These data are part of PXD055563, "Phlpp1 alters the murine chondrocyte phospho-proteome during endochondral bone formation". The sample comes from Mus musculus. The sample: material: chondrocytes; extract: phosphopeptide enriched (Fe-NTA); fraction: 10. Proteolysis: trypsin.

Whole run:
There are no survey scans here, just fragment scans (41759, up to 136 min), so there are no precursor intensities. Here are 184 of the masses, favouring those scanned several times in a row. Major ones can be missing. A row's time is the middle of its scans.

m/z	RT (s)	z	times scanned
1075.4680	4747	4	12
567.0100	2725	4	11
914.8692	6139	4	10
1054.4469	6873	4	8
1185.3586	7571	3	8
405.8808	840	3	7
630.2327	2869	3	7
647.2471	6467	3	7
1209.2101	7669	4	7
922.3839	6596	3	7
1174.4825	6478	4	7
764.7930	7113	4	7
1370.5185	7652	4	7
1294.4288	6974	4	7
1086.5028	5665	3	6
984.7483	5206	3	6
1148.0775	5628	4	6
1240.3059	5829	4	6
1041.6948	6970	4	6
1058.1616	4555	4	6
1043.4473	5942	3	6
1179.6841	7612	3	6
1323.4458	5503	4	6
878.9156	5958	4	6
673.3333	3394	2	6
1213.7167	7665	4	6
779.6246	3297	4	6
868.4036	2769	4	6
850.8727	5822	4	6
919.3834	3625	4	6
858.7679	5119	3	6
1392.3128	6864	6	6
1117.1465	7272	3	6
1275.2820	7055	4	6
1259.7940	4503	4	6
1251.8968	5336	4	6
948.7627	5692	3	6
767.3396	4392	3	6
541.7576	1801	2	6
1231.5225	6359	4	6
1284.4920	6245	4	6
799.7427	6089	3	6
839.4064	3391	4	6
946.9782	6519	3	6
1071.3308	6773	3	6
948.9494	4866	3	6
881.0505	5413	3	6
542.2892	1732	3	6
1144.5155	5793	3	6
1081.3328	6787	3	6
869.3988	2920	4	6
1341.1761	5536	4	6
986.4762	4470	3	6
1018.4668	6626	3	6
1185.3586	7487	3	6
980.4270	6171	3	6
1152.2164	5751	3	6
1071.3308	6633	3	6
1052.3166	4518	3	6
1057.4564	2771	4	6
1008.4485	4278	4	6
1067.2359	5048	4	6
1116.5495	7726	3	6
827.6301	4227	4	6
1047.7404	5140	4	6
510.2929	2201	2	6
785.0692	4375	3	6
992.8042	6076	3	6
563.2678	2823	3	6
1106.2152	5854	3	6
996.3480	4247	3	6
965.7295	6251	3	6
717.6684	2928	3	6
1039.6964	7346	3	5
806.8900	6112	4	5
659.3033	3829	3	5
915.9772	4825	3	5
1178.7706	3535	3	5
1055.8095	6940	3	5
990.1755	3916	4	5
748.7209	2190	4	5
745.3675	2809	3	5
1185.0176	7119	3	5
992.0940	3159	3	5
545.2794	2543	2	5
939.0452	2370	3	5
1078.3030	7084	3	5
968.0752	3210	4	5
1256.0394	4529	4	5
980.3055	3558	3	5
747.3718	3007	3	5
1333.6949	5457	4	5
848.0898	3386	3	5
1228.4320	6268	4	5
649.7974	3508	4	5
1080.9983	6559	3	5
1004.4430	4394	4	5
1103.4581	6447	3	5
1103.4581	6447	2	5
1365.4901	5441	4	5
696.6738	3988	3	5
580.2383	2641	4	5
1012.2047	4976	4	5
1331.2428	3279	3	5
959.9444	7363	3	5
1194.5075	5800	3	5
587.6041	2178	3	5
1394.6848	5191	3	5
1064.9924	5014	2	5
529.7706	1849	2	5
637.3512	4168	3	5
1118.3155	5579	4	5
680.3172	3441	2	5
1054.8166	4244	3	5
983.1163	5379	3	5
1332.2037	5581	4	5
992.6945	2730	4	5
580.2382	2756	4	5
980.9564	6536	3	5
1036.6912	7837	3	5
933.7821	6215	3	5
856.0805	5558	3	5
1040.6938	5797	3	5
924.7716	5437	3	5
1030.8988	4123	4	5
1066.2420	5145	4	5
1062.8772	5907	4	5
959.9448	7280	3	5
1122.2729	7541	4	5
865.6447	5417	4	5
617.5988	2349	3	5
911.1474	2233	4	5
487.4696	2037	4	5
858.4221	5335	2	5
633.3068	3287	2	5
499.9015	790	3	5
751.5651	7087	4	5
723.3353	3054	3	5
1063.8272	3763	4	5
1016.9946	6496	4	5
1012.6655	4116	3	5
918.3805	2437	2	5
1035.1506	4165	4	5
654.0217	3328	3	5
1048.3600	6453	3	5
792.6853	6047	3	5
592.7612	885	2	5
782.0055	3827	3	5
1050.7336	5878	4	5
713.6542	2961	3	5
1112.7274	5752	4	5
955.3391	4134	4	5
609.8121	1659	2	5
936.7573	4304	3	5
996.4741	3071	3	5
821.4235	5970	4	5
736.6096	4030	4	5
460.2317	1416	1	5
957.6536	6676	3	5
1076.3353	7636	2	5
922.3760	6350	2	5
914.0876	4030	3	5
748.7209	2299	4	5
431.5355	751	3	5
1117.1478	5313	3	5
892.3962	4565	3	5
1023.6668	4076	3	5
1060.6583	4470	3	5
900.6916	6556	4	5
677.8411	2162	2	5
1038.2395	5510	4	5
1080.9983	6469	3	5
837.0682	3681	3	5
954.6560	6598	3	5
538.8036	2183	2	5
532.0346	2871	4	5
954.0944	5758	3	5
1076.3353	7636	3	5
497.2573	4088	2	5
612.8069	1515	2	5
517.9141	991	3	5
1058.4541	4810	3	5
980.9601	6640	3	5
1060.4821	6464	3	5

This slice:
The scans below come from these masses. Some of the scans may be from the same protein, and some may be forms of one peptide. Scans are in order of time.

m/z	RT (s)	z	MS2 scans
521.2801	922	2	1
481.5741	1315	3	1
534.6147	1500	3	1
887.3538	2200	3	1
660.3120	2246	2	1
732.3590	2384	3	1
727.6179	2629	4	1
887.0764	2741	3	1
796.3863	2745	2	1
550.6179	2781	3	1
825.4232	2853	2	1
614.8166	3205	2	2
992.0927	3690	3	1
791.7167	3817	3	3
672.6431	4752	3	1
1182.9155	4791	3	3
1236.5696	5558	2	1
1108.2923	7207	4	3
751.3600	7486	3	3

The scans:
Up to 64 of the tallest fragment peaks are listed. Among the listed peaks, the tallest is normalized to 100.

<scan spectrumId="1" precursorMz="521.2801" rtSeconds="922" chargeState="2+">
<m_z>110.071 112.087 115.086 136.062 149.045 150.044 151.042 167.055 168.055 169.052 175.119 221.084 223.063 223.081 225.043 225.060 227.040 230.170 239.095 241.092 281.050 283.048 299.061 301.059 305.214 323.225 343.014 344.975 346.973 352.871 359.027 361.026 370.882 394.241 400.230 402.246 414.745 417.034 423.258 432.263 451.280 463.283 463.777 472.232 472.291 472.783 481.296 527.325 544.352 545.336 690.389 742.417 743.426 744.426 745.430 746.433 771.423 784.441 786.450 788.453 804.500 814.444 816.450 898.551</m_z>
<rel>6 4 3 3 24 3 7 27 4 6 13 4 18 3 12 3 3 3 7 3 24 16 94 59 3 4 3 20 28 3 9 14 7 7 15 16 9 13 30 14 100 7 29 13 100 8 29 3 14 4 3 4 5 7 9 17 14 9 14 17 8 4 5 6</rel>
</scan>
ID: unidentified

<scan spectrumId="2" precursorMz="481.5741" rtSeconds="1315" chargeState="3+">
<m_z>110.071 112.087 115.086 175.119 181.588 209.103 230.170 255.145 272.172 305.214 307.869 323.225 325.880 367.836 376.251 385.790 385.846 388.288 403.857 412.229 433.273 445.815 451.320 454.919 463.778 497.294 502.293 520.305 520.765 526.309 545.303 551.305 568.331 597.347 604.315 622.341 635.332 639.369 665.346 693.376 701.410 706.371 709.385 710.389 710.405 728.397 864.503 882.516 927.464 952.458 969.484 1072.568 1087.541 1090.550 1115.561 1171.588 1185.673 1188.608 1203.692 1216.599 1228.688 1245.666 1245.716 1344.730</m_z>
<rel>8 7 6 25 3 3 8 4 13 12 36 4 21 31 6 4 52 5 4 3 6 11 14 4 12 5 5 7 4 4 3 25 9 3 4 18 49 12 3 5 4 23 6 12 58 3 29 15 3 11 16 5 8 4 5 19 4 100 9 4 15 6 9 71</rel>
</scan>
ID: [TMTpro]-AGSDAAAS[Phospho]RPR
Estimated probability: 99%
Runners-up: none in contention
From: Large ribosomal subunit protein eL6 (Rpl6, P47911)
Fragment assignments: 710.405 (y7-H3PO4), 635.332 (b4), 175.119 (y1), 706.371 (b5), 969.484 (y10-H3PO4), 272.172 (y2), 639.369 (y6-H3PO4), 305.214 (intact tag), 568.331 (y5-H3PO4), 112.087 (imm. R-NH3), 520.305 (b3), 376.251 (b1), 433.273 (b2), 497.294 (y4-H3PO4), 502.293 (b3-H2O), 255.145 (y2-NH3)

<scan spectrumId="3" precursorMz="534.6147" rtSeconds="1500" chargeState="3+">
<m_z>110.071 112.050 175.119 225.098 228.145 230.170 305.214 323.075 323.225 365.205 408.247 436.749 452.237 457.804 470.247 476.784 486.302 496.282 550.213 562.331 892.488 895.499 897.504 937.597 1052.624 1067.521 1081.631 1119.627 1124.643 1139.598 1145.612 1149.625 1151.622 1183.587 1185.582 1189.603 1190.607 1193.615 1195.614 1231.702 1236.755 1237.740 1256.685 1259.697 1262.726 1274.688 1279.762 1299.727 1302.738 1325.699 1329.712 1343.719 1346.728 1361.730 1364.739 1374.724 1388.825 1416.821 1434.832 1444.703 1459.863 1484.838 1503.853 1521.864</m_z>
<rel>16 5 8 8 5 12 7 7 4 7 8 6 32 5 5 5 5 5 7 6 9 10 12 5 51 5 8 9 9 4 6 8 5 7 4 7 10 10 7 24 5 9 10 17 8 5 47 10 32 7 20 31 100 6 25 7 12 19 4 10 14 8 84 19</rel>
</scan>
ID: [TMTpro]-AK[TMTpro]EDARHS[Phospho]
Estimated probability: 99%
Runners-up: none in contention
From: Calpastatin (Cast, P51125)
Fragment assignments: 1052.624 (b4), 1279.762 (b6), 452.237 (y4-H3PO4), 1416.821 (b7), 110.071 (imm. H), 1388.825 (a7), 1262.726 (b6-NH3), 225.098 (y2-H3PO4), 365.205 (int. ARH), 550.213 (y4), 323.075 (y2), 305.214 (intact tag), 562.331 (b5^2), 937.597 (b3)

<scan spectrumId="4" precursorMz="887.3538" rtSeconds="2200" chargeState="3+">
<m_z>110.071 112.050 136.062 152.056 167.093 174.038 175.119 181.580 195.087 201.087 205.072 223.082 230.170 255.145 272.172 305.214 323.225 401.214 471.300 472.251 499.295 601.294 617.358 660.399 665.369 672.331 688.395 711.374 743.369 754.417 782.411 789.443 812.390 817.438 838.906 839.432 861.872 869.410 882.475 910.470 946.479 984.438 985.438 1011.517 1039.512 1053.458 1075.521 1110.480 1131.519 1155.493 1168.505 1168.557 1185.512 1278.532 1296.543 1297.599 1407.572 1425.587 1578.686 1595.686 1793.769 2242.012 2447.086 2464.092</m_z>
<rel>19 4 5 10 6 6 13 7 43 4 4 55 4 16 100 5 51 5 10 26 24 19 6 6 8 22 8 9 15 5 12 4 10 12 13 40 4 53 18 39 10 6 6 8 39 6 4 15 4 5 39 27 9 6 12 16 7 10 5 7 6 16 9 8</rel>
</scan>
ID: no reliable match

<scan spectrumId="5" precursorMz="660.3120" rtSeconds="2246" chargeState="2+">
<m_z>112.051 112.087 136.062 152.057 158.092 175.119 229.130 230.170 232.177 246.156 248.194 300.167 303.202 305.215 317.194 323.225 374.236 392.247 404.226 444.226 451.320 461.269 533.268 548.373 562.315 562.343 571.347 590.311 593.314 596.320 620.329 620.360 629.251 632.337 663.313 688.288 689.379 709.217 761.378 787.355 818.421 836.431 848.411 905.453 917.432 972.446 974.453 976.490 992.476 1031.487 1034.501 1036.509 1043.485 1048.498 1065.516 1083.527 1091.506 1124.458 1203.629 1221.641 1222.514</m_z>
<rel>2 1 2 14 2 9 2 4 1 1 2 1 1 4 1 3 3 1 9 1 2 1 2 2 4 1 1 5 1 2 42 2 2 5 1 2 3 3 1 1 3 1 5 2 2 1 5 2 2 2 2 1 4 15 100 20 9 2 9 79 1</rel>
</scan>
ID: [TMTpro]-S[Phospho]SEVESAAR
Estimated probability: 75%
Runners-up: [TMTpro]-SS[Phospho]EVESAAR (15%)
From: Probable RNA polymerase II nuclear localization protein SLC7A6OS (Slc7a6os, Q7TPE5)
Fragment assignments (first sequence): 175.119 (y1), 404.226 (y4), 632.337 (y6), 590.311 (b3-H3PO4), 848.411 (y8), 305.215 (intact tag), 689.379 (b4-H3PO4), 818.421 (b5-H3PO4), 229.130 (y2-NH3), 533.268 (y5), 158.092 (y1-NH3), 688.288 (b3), 905.453 (b6-H3PO4), 976.490 (b7-H3PO4), 461.269 (b2-H3PO4), 761.378 (y7), 246.156 (y2), 787.355 (b4), 317.194 (y3), 300.167 (y3-NH3), 112.087 (imm. R-NH3)

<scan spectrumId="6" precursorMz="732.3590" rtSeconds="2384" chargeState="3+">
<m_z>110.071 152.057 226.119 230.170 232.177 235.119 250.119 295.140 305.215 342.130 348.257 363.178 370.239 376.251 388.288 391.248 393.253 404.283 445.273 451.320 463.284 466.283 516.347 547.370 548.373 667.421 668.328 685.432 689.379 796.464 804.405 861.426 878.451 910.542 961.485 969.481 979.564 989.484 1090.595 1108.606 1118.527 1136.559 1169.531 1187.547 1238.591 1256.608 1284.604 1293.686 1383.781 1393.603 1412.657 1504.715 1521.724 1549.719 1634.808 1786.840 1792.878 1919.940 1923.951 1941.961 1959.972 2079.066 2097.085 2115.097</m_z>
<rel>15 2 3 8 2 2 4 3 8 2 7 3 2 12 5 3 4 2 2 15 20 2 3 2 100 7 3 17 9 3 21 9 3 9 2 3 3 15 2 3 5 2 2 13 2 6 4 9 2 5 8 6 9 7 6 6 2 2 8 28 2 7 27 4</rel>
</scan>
ID: [TMTpro]-ASPEDGQES[Phospho]PQHPK[TMTpro]
Estimated probability: 99%
Runners-up: none in contention
From: Calcineurin-binding protein cabin-1 (Cabin1, G3X8Q1)
Fragment assignments: 548.373 (y2), 804.405 (b5), 463.284 (b2), 685.432 (y3), 451.320 (y1), 989.484 (b7), 110.071 (imm. H), 1187.547 (b9-H3PO4), 376.251 (b1), 861.426 (b6), 1293.686 (y9-H3PO4), 689.379 (b4), 910.542 (y5), 1412.657 (b11-H3PO4), 305.215 (intact tag), 348.257 (a1), 667.421 (y3-H2O), 1549.719 (b12-H3PO4), 1634.808 (y12-H3PO4), 1118.527 (b8), 1284.604 (b10-H3PO4), 363.178 (int. PQH), 1108.606 (y7-H3PO4), 979.564 (y6-H3PO4), 226.119 (int. PQ), 796.464 (y4-NH3), 961.485 (a7), 445.273 (b2-H2O), 342.130 (int. PED), 235.119 (int. HP)

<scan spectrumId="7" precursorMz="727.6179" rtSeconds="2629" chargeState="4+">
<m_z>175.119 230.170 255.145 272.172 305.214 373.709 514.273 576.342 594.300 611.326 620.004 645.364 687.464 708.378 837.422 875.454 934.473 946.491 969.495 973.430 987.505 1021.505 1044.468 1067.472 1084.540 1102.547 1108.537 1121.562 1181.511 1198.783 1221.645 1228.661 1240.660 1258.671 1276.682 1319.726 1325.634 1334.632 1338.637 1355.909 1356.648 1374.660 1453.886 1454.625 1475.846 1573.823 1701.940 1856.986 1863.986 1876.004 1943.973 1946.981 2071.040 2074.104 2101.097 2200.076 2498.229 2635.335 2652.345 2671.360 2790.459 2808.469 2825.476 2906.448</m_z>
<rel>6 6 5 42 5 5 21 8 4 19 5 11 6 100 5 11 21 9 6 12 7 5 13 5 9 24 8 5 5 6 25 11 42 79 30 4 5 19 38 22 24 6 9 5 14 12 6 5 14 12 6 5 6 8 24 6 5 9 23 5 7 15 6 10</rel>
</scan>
ID: [TMTpro]-RDS[Phospho]TEAPK[TMTpro]PESSPEPPPGQGR
Estimated probability: 80%
Runners-up: [TMTpro]-RDST[Phospho]EAPK[TMTpro]PESSPEPPPGQGR (20%)
From: Integrator complex subunit 1 (Ints1, Q6P4S8)
Fragment assignments (first sequence): 708.378 (y7), 934.473 (y9), 514.273 (y5), 611.326 (y6), 1334.632 (y13), 1475.846 (b8-H3PO4), 1863.986 (y15), 1044.468 (b6), 1573.823 (b8), 973.430 (b5), 1876.004 (b12-H3PO4), 645.364 (b3-H3PO4), 875.454 (b5-H3PO4), 946.491 (b6-H3PO4), 1108.537 (y11), 576.342 (b2), 1701.940 (b10-H3PO4), 2200.076 (b14), 175.119 (y1), 2071.040 (b13), 305.214 (intact tag), 1021.505 (y10), 837.422 (y8), 373.709 (b4-H3PO4^2), 594.300 (y6-NH3)

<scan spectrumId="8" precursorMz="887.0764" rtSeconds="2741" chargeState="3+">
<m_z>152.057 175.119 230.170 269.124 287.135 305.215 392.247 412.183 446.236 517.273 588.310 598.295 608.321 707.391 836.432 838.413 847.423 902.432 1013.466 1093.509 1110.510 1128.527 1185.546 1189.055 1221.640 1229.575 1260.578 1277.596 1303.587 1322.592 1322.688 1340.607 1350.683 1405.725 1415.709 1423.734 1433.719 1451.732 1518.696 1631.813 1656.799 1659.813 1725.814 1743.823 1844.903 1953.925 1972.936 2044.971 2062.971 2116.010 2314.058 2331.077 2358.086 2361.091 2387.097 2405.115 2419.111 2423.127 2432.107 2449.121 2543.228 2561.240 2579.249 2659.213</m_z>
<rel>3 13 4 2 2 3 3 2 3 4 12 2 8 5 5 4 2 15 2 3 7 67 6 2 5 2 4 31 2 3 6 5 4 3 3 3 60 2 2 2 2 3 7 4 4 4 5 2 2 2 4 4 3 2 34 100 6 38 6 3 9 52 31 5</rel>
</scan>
ID: [TMTpro]-SSEVESAARET[Phospho]PEGQEAAAAER
Estimated probability: 95%
Runners-up: none in contention
From: Probable RNA polymerase II nuclear localization protein SLC7A6OS (Slc7a6os, Q7TPE5)
Fragment assignments: 1128.527 (y11), 1433.719 (b11-H3PO4), 902.432 (y9), 175.119 (y1), 588.310 (y6), 608.321 (b3), 1110.510 (y11-H2O), 1725.814 (y17-H3PO4), 1322.688 (a10), 836.432 (b5), 2659.213 (p), 1221.640 (b9), 707.391 (b4), 1340.607 (y13-H3PO4), 1953.925 (y19-H3PO4), 1350.683 (b10), 517.273 (y5), 1844.903 (b15-H3PO4), 392.247 (b1), 446.236 (y4), 1659.813 (b13-H3PO4), 305.215 (intact tag), 2116.010 (b18-H3PO4), 1013.466 (y10-H2O), 2044.971 (b17-H3PO4), 412.183 (int. PEGQ), 287.135 (y2-NH3)

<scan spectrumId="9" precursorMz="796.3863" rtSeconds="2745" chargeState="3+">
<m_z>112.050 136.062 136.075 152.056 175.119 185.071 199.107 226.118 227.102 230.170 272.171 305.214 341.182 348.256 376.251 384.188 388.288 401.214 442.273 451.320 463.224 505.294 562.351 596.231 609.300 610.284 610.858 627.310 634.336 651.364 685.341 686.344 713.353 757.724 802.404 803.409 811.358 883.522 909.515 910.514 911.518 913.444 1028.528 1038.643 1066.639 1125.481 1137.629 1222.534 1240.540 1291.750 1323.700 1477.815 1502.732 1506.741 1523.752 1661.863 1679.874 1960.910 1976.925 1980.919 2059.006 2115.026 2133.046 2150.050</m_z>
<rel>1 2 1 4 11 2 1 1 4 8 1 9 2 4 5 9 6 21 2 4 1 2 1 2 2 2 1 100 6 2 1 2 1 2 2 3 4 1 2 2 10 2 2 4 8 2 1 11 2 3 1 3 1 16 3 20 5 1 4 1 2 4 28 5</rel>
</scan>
ID: [TMTpro]-AEEK[TMTpro]PGAADS[Phospho]DPEPER at M+1
Estimated probability: 99%
Runners-up: none in contention
From: T-box transcription factor TBX2 (Tbx2, Q60707)
Fragment assignments: 627.310 (y5), 401.214 (y3), 1661.863 (b11-H3PO4), 175.119 (y1), 1222.534 (y12-H3PO4), 305.214 (intact tag), 384.188 (y3-NH3), 1066.639 (b4), 634.336 (b3), 376.251 (b1), 227.102 (int. PE), 1038.643 (a4), 811.358 (y7-H3PO4), 348.256 (a1), 1291.750 (b7), 1477.815 (b9), 609.300 (y5-H2O), 505.294 (b2), 610.284 (y5-NH3), 1125.481 (y11-H3PO4), 610.858 (b6^2), 199.107 (int. PE-CO), 226.118 (int. PGA), 562.351 (int. EK[TMTpro])

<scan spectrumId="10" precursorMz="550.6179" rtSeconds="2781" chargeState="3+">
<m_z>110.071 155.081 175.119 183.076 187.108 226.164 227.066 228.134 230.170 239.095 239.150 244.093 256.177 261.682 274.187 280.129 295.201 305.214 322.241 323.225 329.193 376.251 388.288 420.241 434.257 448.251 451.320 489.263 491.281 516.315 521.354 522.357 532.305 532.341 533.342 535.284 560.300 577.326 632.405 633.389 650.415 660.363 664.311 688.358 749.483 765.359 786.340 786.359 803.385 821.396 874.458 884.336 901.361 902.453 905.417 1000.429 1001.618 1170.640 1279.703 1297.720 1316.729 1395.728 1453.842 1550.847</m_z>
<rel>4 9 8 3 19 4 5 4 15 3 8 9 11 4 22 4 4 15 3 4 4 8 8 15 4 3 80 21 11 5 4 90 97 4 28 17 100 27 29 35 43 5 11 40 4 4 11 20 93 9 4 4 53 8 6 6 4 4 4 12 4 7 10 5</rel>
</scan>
ID: [TMTpro]-DS[Phospho]AQDVQAK[TMTpro]
Estimated probability: 99%
Runners-up: none in contention
From: Protein flightless-1 homolog (Flii, Q9JJ28)
Fragment assignments: 560.300 (b3-H3PO4), 532.305 (y7^2), 803.385 (b5-H3PO4), 522.357 (y2), 451.320 (y1), 901.361 (b5), 650.415 (y3), 688.358 (b4-H3PO4), 633.389 (y3-NH3), 632.405 (y3-H2O), 489.263 (b2-H3PO4), 420.241 (b1), 305.214 (intact tag), 786.340 (b4), 244.093 (int. QD), 902.453 (b6-H3PO4), 1000.429 (b6), 226.164 (y1^2), 749.483 (y4), 884.336 (b5-NH3), 228.134 (int. VQ), 261.682 (y2^2)

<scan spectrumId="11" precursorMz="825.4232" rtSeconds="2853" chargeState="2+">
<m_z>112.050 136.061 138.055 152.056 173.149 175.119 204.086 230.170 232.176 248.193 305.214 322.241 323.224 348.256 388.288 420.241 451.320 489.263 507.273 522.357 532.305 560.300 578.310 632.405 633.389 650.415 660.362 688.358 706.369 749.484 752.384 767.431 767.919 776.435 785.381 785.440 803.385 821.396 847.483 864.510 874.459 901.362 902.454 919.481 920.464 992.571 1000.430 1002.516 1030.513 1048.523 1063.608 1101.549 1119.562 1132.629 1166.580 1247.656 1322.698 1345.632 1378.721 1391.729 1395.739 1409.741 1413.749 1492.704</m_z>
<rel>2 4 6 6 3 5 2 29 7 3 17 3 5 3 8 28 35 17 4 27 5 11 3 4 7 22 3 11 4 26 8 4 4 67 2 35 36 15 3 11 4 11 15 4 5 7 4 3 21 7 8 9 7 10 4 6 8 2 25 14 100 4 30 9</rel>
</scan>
Same neutral mass as scan 10, in a different charge state. The peaks in common include that scan's b1, b5, b6, y1, y2, y3, y4 and y7^2.
ID: [TMTpro]-DS[Phospho]AQDVQAK[TMTpro]
Estimated probability: 99%
Runners-up: none in contention
From: Protein flightless-1 homolog (Flii, Q9JJ28)
Fragment assignments: 776.435 (p-H3PO4^2), 803.385 (b5-H3PO4), 451.320 (y1), 420.241 (b1), 522.357 (y2), 749.484 (y4), 650.415 (y3), 1030.513 (b7-H3PO4), 489.263 (b2-H3PO4), 305.214 (intact tag), 902.454 (b6-H3PO4), 560.300 (b3-H3PO4), 688.358 (b4-H3PO4), 864.510 (y5), 901.362 (b5), 1132.629 (y8-H3PO4), 1101.549 (b8-H3PO4), 1063.608 (y7), 633.389 (y3-NH3), 992.571 (y6), 532.305 (y7^2), 1000.430 (b6), 632.405 (y3-H2O), 847.483 (y5-NH3)

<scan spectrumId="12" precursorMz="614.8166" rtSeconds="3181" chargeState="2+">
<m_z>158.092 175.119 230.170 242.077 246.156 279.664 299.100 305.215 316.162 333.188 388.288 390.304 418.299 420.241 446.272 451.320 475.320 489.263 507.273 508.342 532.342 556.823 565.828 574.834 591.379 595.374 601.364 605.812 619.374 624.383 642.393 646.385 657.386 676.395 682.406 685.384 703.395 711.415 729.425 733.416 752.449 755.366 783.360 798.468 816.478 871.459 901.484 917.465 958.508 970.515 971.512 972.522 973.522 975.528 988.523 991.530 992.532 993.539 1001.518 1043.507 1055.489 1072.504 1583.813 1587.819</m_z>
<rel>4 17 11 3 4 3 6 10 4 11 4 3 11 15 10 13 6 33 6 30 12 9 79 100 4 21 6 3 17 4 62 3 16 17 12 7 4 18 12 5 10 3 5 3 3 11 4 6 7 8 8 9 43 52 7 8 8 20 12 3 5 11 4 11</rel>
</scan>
ID: [TMTpro]-DS[Phospho]PVLSAR
Estimated probability: 99%
Runners-up: none in contention
From: PHD and RING finger domain-containing protein 1 (Phrf1, A6H619)
Fragment assignments: 565.828 (p-H3PO4^2), 642.393 (y6), 489.263 (b2-H3PO4), 711.415 (y7-H3PO4), 175.119 (y1), 420.241 (b1), 333.188 (y3), 305.215 (intact tag), 446.272 (y4), 685.384 (b4-H3PO4), 783.360 (b4), 316.162 (y3-NH3), 158.092 (y1-NH3), 246.156 (y2), 624.383 (y6-H2O), 605.812 (p-H2O^2), 755.366 (a4), 798.468 (b5-H3PO4)

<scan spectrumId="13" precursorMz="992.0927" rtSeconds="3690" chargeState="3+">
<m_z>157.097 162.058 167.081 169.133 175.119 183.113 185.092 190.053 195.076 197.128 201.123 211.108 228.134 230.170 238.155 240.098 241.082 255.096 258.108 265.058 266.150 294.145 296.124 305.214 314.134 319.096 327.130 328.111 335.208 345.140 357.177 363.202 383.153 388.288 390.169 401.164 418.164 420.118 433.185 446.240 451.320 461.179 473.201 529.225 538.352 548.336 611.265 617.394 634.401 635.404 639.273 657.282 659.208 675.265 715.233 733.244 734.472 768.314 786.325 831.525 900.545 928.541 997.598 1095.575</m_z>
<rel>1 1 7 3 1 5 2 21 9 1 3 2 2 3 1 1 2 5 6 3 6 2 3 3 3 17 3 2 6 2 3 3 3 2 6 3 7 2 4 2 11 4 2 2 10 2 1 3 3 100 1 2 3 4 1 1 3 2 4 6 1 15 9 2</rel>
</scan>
ID: [Acetyl]-M[Oxidation]EVQESGC[Carbamidomethyl]DPSESGAQEPS[Phospho]PVPSK[TMTpro]
Estimated probability: 90%
Runners-up: none in contention
From: Replication factor C subunit 2 (Rfc2, Q9WUK4)
Fragment assignments: 635.404 (y3), 190.053 (b1), 319.096 (b2), 451.320 (y1), 538.352 (y2), 997.598 (y7-H3PO4), 418.164 (b3), 167.081 (int. PS-H2O), 258.108 (int. QE), 390.169 (a3), 831.525 (y5), 255.096 (b2-CH4SO), 461.179 (int. PS[Phospho]PV), 675.265 (b5), 265.058 (int. PS[Phospho]), 357.177 (int. EVQ), 169.133 (int. PV-CO), 617.394 (y3-H2O), 305.214 (intact tag), 314.134 (int. PSE), 327.130 (int. QES-H2O), 734.472 (y4), 296.124 (int. PSE-H2O), 401.164 (int. PSES), 1095.575 (y7), 345.140 (int. QES), 185.092 (int. PS), 529.225 (int. PSESGA), 420.118 (int. SGC[Carbamidomethyl]D), 228.134 (int. VQ), 900.545 (y6-H3PO4), 240.098 (int. QE-H2O), 611.265 (b5-CH4SO), 197.128 (int. PV), 162.058 (a1), 157.097 (int. PS-CO)

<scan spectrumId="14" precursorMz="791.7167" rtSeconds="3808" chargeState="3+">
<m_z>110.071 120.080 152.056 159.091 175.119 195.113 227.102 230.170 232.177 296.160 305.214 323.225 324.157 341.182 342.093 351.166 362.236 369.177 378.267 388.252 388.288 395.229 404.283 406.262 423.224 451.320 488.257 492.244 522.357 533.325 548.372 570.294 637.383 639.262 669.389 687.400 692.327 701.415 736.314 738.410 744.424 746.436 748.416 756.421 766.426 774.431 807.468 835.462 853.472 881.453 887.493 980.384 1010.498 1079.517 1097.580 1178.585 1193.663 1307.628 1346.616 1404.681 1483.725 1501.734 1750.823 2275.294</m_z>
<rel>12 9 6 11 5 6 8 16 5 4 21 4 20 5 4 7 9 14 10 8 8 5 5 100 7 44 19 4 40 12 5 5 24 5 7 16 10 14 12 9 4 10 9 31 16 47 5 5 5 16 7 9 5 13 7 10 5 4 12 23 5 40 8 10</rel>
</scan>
ID: [TMTpro]-TPPSSPPEVS[Phospho]EDEDAK[TMTpro]
Estimated probability: 99%
Runners-up: none in contention
From: RNA-binding motif protein, X-linked 2 (Rbmx2, Q8R0F5)
Fragment assignments: 406.262 (b1), 774.431 (b5), 451.320 (y1), 1501.734 (y11-H3PO4), 522.357 (y2), 756.421 (b5-H2O), 637.383 (y3), 1404.681 (y10-H3PO4), 305.214 (intact tag), 324.157 (int. PPE), 687.400 (b4), 766.426 (y4), 881.453 (y5), 369.177 (int. PPSS), 1079.517 (y7-H3PO4), 746.436 (a5), 1178.585 (y8-H3PO4), 378.267 (a1), 748.416 (y4-H2O), 227.102 (int. PE), 423.224 (int. PPEV), 669.389 (b4-H2O), 1097.580 (b8), 195.113 (int. PP), 1010.498 (y6), 853.472 (b6-H2O), 1307.628 (y9-H3PO4)

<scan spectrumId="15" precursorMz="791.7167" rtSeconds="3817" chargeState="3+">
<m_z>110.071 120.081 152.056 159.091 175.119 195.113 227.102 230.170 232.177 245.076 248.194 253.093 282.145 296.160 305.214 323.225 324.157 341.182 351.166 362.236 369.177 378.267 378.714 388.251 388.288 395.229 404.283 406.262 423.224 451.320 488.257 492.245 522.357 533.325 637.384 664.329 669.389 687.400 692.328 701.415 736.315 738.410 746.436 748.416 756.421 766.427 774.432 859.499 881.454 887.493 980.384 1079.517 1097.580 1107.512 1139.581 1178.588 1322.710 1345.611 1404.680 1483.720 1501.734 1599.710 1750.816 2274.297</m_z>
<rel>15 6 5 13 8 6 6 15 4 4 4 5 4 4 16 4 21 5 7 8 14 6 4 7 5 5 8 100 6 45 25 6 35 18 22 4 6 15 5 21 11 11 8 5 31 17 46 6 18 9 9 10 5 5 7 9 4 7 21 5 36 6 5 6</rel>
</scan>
Same precursor as scan 14 and at about the same time. Recurring here: that scan's b4, b5, b8, y1, y2, y3, y4 and y5.
ID: [TMTpro]-TPPSSPPEVS[Phospho]EDEDAK[TMTpro]
Estimated probability: 99%
Runners-up: none in contention
From: RNA-binding motif protein, X-linked 2 (Rbmx2, Q8R0F5)
Fragment assignments: 406.262 (b1), 774.432 (b5), 451.320 (y1), 1501.734 (y11-H3PO4), 522.357 (y2), 756.421 (b5-H2O), 637.384 (y3), 1404.680 (y10-H3PO4), 324.157 (int. PPE), 881.454 (y5), 766.427 (y4), 305.214 (intact tag), 687.400 (b4), 369.177 (int. PPSS), 1079.517 (y7-H3PO4), 1178.588 (y8-H3PO4), 746.436 (a5), 227.102 (int. PE), 378.267 (a1), 669.389 (b4-H2O), 423.224 (int. PPEV), 195.113 (int. PP), 1599.710 (y11), 748.416 (y4-H2O), 1097.580 (b8), 282.145 (int. PPS), 245.076 (int. ED)

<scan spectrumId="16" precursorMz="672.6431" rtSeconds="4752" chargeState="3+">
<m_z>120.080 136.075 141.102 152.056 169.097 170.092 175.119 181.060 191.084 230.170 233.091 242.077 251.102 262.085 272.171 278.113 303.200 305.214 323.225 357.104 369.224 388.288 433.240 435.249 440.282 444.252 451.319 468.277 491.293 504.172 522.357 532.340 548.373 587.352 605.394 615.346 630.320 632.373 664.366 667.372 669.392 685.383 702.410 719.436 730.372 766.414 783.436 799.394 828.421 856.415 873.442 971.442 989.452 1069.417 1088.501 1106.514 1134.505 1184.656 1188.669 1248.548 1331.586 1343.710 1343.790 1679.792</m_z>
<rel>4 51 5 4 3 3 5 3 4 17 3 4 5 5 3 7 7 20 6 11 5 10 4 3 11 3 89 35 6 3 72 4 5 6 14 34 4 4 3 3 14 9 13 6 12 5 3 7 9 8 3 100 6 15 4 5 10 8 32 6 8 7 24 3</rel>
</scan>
ID: none found

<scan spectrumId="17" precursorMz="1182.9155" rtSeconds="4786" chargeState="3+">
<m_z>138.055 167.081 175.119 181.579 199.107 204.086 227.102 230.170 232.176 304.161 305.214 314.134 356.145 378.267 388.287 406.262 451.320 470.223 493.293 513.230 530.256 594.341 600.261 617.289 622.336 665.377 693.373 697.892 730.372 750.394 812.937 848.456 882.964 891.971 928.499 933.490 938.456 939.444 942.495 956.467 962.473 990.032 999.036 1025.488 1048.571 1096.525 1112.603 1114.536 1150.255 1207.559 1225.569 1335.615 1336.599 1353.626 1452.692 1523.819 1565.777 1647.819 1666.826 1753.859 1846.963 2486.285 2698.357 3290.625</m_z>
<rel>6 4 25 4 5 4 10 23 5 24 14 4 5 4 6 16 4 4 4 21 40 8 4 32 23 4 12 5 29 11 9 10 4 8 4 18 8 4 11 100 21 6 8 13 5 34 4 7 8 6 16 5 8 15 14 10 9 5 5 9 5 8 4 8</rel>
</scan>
ID: [TMTpro]-TSEAGPDK[TMTpro]ETASTLVQEAS[Phospho]PELSPEER
Estimated probability: 99%
Runners-up: none in contention
From: Cholesin (Chlsn, Q9CXL3)
Fragment assignments: 956.467 (y8), 530.256 (y4), 1096.525 (y10-H3PO4), 617.289 (y5), 730.372 (y6), 175.119 (y1), 304.161 (y2), 622.336 (b3), 962.473 (b7), 513.230 (y4-NH3), 933.490 (b13-H2O^2), 406.262 (b1), 1225.569 (y11-H3PO4), 1353.626 (y12-H3PO4), 1452.692 (y13-H3PO4), 305.214 (intact tag), 1025.488 (y9-H3PO4), 693.373 (b4), 942.495 (b13^2), 750.394 (b5), 1523.819 (b9), 227.102 (int. PE), 848.456 (b11^2), 1565.777 (y14-H3PO4), 1753.859 (y16-H3PO4), 812.937 (b10^2), 999.036 (b14^2), 594.341 (a3), 891.971 (b12^2), 938.456 (y8-H2O), 1150.255 (p-H3PO4^3), 990.032 (b14-H2O^2), 697.892 (b8^2), 1666.826 (y15-H3PO4), 1048.571 (b15^2), 356.145 (int. PEE), 199.107 (int. PE-CO), 600.261 (y5-NH3), 493.293 (b2), 665.377 (a4), 378.267 (a1), 1112.603 (b16^2), 939.444 (y8-NH3), 314.134 (int. SPE), 470.223 (y8-NH3^2), 882.964 (b12-H2O^2)

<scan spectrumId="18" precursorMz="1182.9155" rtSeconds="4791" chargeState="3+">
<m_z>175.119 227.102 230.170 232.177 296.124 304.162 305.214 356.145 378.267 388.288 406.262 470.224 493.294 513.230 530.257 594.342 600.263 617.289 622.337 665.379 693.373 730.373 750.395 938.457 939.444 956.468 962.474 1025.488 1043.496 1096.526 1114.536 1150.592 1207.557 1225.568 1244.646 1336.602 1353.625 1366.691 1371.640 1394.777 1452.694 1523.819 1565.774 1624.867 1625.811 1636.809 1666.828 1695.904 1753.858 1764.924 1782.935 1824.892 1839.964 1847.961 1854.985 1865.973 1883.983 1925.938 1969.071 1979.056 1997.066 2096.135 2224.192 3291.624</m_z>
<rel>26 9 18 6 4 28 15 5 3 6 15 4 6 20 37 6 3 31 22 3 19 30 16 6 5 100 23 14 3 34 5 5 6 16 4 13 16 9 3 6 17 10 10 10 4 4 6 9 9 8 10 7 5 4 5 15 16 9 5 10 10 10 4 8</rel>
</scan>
The same precursor as scan 17 and at about the same time. Shared peaks include that scan's b7, b9, y1, y2, y4, y5, y6 and y8.
ID: [TMTpro]-TSEAGPDK[TMTpro]ETASTLVQEAS[Phospho]PELSPEER
Estimated probability: 99%
Runners-up: none in contention
From: Cholesin (Chlsn, Q9CXL3)
Fragment assignments: 956.468 (y8), 530.257 (y4), 1096.526 (y10-H3PO4), 617.289 (y5), 730.373 (y6), 304.162 (y2), 175.119 (y1), 962.474 (b7), 622.337 (b3), 513.230 (y4-NH3), 693.373 (b4), 1452.694 (y13-H3PO4), 1883.983 (b13), 750.395 (b5), 1353.625 (y12-H3PO4), 1225.568 (y11-H3PO4), 305.214 (intact tag), 406.262 (b1), 1865.973 (b13-H2O), 1025.488 (y9-H3PO4), 1782.935 (b12), 1523.819 (b9), 1624.867 (b10), 1997.066 (b14), 1565.774 (y14-H3PO4), 1979.056 (b14-H2O), 2096.135 (b15), 227.102 (int. PE), 1695.904 (b11), 1753.858 (y16-H3PO4), 1925.938 (y18-H3PO4), 1764.924 (b12-H2O), 1824.892 (y17-H3PO4), 1394.777 (b8), 493.294 (b2), 594.342 (a3), 1666.828 (y15-H3PO4), 938.457 (y8-H2O), 939.444 (y8-NH3), 1969.071 (a14), 356.145 (int. PEE), 2224.192 (b16), 470.224 (y8-NH3^2), 600.263 (y5-NH3), 378.267 (a1), 665.379 (a4)

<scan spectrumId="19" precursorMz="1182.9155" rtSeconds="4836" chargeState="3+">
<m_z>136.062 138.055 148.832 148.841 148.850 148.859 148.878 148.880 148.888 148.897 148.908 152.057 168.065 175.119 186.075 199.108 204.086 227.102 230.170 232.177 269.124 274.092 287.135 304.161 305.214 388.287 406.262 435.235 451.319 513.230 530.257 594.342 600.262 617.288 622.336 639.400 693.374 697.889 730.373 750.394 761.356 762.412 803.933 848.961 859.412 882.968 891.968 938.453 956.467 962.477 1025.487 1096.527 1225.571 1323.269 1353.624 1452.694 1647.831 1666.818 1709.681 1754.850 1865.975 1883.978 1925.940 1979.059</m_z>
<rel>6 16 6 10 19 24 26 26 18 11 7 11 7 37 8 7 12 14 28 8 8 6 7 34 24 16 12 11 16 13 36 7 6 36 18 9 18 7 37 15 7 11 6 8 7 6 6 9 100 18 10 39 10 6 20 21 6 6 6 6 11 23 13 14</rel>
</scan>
Same precursor as scan 17. Recurring here: scan 17's b8^2, b12^2, y1, y2, y4, y5, y6 and y8.
ID: [TMTpro]-TSEAGPDK[TMTpro]ETASTLVQEAS[Phospho]PELSPEER
Estimated probability: 99%
Runners-up: none in contention
From: Cholesin (Chlsn, Q9CXL3)
Fragment assignments: 956.467 (y8), 1096.527 (y10-H3PO4), 730.373 (y6), 175.119 (y1), 530.257 (y4), 617.288 (y5), 304.161 (y2), 305.214 (intact tag), 1883.978 (b13), 1452.694 (y13-H3PO4), 1353.624 (y12-H3PO4), 622.336 (b3), 962.477 (b7), 693.374 (b4), 750.394 (b5), 227.102 (int. PE), 1979.059 (b14-H2O), 513.230 (y4-NH3), 1925.940 (y18-H3PO4), 406.262 (b1), 1865.975 (b13-H2O), 762.412 (b9^2), 1225.571 (y11-H3PO4), 1025.487 (y9-H3PO4), 938.453 (y8-H2O), 594.342 (a3), 859.412 (y7), 287.135 (y2-NH3), 697.889 (b8^2), 199.108 (int. PE-CO), 803.933 (b10-H2O^2), 891.968 (b12^2), 1666.818 (y15-H3PO4), 882.968 (b12-H2O^2), 600.262 (y5-NH3)

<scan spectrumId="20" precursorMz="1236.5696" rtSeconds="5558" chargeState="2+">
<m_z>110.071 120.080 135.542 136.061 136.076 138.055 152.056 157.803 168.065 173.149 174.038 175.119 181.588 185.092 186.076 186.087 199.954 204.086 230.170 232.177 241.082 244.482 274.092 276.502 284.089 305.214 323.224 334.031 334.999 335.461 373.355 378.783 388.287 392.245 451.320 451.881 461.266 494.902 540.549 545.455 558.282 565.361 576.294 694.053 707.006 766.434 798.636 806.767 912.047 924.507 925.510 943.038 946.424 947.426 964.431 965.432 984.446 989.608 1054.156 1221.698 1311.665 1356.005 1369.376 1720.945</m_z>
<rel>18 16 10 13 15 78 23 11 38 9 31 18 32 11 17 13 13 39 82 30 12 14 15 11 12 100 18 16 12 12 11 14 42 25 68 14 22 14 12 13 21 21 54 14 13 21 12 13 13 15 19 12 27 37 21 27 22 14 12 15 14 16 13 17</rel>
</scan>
ID: [TMTpro]-SS[Phospho]DSWDVWGSGSASNNK[TMTpro]
Estimated probability: 85%
Runners-up: [TMTpro]-S[Phospho]SDSWDVWGSGSASNNK[TMTpro] (5%); [TMTpro]-SSDS[Phospho]WDVWGSGSASNNK[TMTpro] (5%)
From: ADP-ribosylation factor GTPase-activating protein 1 (Arfgap1, Q9EPJ9)
Fragment assignments (first sequence): 305.214 (intact tag), 451.320 (y1), 576.294 (b3-H3PO4), 392.245 (b1), 461.266 (b2-H3PO4), 565.361 (y2), 964.431 (b6-H3PO4), 766.434 (y4), 924.507 (y6), 1311.665 (y10)

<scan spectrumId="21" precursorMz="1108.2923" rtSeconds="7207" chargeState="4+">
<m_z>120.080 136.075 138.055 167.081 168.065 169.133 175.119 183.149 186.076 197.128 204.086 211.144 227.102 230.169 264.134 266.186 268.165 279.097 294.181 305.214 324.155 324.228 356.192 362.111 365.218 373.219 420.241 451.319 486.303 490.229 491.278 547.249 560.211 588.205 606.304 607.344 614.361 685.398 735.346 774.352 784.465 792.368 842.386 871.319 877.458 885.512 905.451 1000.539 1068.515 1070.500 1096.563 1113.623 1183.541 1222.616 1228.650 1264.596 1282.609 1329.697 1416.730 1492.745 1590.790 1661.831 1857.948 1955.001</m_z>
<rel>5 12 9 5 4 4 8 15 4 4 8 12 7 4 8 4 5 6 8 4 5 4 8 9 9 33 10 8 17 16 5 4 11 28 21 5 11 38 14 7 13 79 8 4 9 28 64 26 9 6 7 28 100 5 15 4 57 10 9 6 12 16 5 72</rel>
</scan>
ID: [TMTpro]-DADEGIYDVPLLGPEPPS[Phospho]PEPPVASSSTDLDTVAQLPTR
Estimated probability: 99%
Runners-up: none in contention
From: Embryonal Fyn-associated substrate (Efs, Q64355)
Fragment assignments: 1183.541 (b8), 792.368 (b5), 1955.001 (y19), 905.451 (b6), 1282.609 (b9), 685.398 (y6), 373.219 (y3), 885.512 (y8), 1113.623 (y10), 588.205 (int. PEPPS[Phospho]), 1000.539 (y9), 606.304 (b3), 486.303 (y4), 1661.831 (y16), 1228.650 (y11), 183.149 (int. PL-CO), 735.346 (b4), 784.465 (y7), 136.075 (imm. Y), 211.144 (int. PL), 1590.790 (y15), 614.361 (y5), 420.241 (b1), 1329.697 (y12), 365.218 (int. PPVA), 1068.515 (b7), 877.458 (a6), 362.111 (int. PPS[Phospho]), 1416.730 (y13), 294.181 (int. PPV), 356.192 (y3-NH3), 175.119 (y1), 227.102 (int. PE), 774.352 (b5-H2O), 279.097 (int. YD), 1492.745 (b11), 491.278 (b2), 607.344 (int. PLLGPE), 1857.948 (y18), 1222.616 (y24-H3PO4^2), 324.155 (int. PEP), 268.165 (int. LGP), 305.214 (intact tag), 324.228 (int. PLL), 197.128 (int. VP), 1264.596 (b9-H2O), 169.133 (int. VP-CO)

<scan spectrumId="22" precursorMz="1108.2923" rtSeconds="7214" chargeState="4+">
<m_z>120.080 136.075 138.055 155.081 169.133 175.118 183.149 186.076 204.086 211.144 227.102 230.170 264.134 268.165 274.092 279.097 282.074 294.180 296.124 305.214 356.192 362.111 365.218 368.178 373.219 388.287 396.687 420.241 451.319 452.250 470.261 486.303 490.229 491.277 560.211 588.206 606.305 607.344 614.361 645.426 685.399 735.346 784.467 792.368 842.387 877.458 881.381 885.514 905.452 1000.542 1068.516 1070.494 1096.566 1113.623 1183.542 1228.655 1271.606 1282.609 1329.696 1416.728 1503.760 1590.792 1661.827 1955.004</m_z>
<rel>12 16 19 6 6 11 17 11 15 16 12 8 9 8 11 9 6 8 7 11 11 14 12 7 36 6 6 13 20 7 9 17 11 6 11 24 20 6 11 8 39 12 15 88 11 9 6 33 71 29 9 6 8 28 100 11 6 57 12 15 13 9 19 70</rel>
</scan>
The same precursor as scan 21 and at about the same time. Shared peaks include that scan's y9, y10, y11, y12, y13, y15, y16 and y19.
ID: [TMTpro]-DADEGIYDVPLLGPEPPS[Phospho]PEPPVASSSTDLDTVAQLPTR
Estimated probability: 99%
Runners-up: none in contention
From: Embryonal Fyn-associated substrate (Efs, Q64355)
Fragment assignments: 1183.542 (b8), 792.368 (b5), 905.452 (b6), 1955.004 (y19), 1282.609 (b9), 685.399 (y6), 373.219 (y3), 885.514 (y8), 1000.542 (y9), 1113.623 (y10), 588.206 (int. PEPPS[Phospho]), 606.305 (b3), 1661.827 (y16), 183.149 (int. PL-CO), 486.303 (y4), 136.075 (imm. Y), 211.144 (int. PL), 784.467 (y7), 1416.728 (y13), 362.111 (int. PPS[Phospho]), 420.241 (b1), 1503.760 (y14), 735.346 (b4), 365.218 (int. PPVA), 227.102 (int. PE), 1329.696 (y12), 305.214 (intact tag), 614.361 (y5), 1228.655 (y11), 175.118 (y1), 356.192 (y3-NH3), 877.458 (a6), 1590.792 (y15), 1068.516 (b7), 279.097 (int. YD), 268.165 (int. LGP), 294.180 (int. PPV), 452.250 (int. PPVAS), 155.081 (int. GP), 491.277 (b2), 607.344 (int. PLLGPE), 1271.606 (y24^2)

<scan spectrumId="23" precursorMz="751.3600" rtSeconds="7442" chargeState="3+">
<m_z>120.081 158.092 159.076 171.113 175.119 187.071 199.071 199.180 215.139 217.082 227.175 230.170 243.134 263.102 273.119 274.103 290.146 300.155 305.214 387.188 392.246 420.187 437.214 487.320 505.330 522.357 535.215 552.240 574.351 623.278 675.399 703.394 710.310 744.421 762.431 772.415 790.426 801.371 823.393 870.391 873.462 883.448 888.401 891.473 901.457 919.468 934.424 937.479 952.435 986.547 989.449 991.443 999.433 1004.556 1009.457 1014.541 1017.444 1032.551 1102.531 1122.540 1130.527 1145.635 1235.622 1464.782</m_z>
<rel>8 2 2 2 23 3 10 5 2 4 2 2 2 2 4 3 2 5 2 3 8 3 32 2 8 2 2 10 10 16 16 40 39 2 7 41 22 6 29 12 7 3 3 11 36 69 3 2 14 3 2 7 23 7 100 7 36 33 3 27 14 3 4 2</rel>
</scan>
ID: [TMTpro]-SLS[Phospho]ESELIGELSADFDR
Estimated probability: 99%
Runners-up: none in contention
From: Calpastatin (Cast, P51125)
Fragment assignments: 1009.457 (y9), 919.468 (b6-H3PO4), 703.394 (b4-H3PO4), 710.310 (y6), 1017.444 (b6), 1032.551 (b7-H3PO4), 437.214 (y3), 823.393 (y7), 1122.540 (y10), 175.119 (y1), 999.433 (b6-H2O), 790.426 (b5-H3PO4), 623.278 (y5), 952.435 (y8), 1130.527 (b7), 870.391 (b5-H2O), 552.240 (y4), 199.071 (int. ES-H2O), 574.351 (b3-H3PO4), 505.330 (b2), 392.246 (b1), 120.081 (imm. F), 991.443 (y9-H2O), 801.371 (b4), 300.155 (int. IGE), 199.180 (int. LI-CO), 1235.622 (y11), 273.119 (y2-NH3), 217.082 (int. ES), 187.071 (int. GE), 274.103 (int. SAD), 1102.531 (a7), 1145.635 (b8-H3PO4), 420.187 (y3-NH3), 934.424 (y8-H2O), 888.401 (b5), 387.188 (int. GELS), 215.139 (int. EL-CO), 158.092 (y1-NH3), 290.146 (y2), 535.215 (y4-NH3), 171.113 (int. IG), 989.449 (a6), 243.134 (int. EL), 305.214 (intact tag), 263.102 (int. DF), 227.175 (int. LI), 487.320 (b2-H2O), 159.076 (int. SA)

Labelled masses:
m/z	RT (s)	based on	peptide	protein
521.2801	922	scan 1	unknown	-
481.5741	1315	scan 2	[TMTpro]-AGSDAAAS[Phospho]RPR	Rpl6
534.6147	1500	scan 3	[TMTpro]-AK[TMTpro]EDARHS[Phospho]	Cast
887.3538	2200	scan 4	unknown	-
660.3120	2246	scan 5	[TMTpro]-S[Phospho]SEVESAAR (site uncertain)	Slc7a6os
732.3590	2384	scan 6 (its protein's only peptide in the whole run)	[TMTpro]-ASPEDGQES[Phospho]PQHPK[TMTpro]	Cabin1 (rests on one peptide)
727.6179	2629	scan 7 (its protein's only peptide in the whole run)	[TMTpro]-RDS[Phospho]TEAPK[TMTpro]PESSPEPPPGQGR (site uncertain)	Ints1 (rests on one peptide)
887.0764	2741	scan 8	[TMTpro]-SSEVESAARET[Phospho]PEGQEAAAAER	Slc7a6os
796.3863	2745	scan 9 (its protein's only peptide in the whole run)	[TMTpro]-AEEK[TMTpro]PGAADS[Phospho]DPEPER at M+1	Tbx2 (rests on one peptide)
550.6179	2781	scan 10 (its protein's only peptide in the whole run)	[TMTpro]-DS[Phospho]AQDVQAK[TMTpro]	Flii (rests on one peptide)
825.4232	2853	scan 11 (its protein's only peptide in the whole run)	[TMTpro]-DS[Phospho]AQDVQAK[TMTpro]	Flii (rests on one peptide)
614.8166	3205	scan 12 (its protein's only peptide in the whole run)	[TMTpro]-DS[Phospho]PVLSAR	Phrf1 (rests on one peptide)
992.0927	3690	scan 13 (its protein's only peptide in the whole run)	[Acetyl]-M[Oxidation]EVQESGC[Carbamidomethyl]DPSESGAQEPS[Phospho]PVPSK[TMTpro]	Rfc2 (rests on one peptide)
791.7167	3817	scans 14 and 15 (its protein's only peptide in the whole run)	[TMTpro]-TPPSSPPEVS[Phospho]EDEDAK[TMTpro]	Rbmx2 (rests on one peptide)
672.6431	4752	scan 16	unknown	-
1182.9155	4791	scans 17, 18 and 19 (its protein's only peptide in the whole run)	[TMTpro]-TSEAGPDK[TMTpro]ETASTLVQEAS[Phospho]PELSPEER	Chlsn (rests on one peptide)
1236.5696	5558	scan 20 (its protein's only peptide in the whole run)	[TMTpro]-SS[Phospho]DSWDVWGSGSASNNK[TMTpro] (site uncertain)	Arfgap1 (rests on one peptide)
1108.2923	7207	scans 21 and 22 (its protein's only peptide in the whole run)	[TMTpro]-DADEGIYDVPLLGPEPPS[Phospho]PEPPVASSSTDLDTVAQLPTR	Efs (rests on one peptide)
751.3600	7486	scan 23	[TMTpro]-SLS[Phospho]ESELIGELSADFDR	Cast

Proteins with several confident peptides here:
- Scans 3 and 23: 2 peptides of Calpastatin (Cast, P51125). These scans cover residues 442-458 and 781-788 of its 788 residues.
- Scans 5 and 8: 2 peptides of Probable RNA polymerase II nuclear localization protein SLC7A6OS (Slc7a6os, Q7TPE5). These scans cover residues 32-53 of its 306 residues.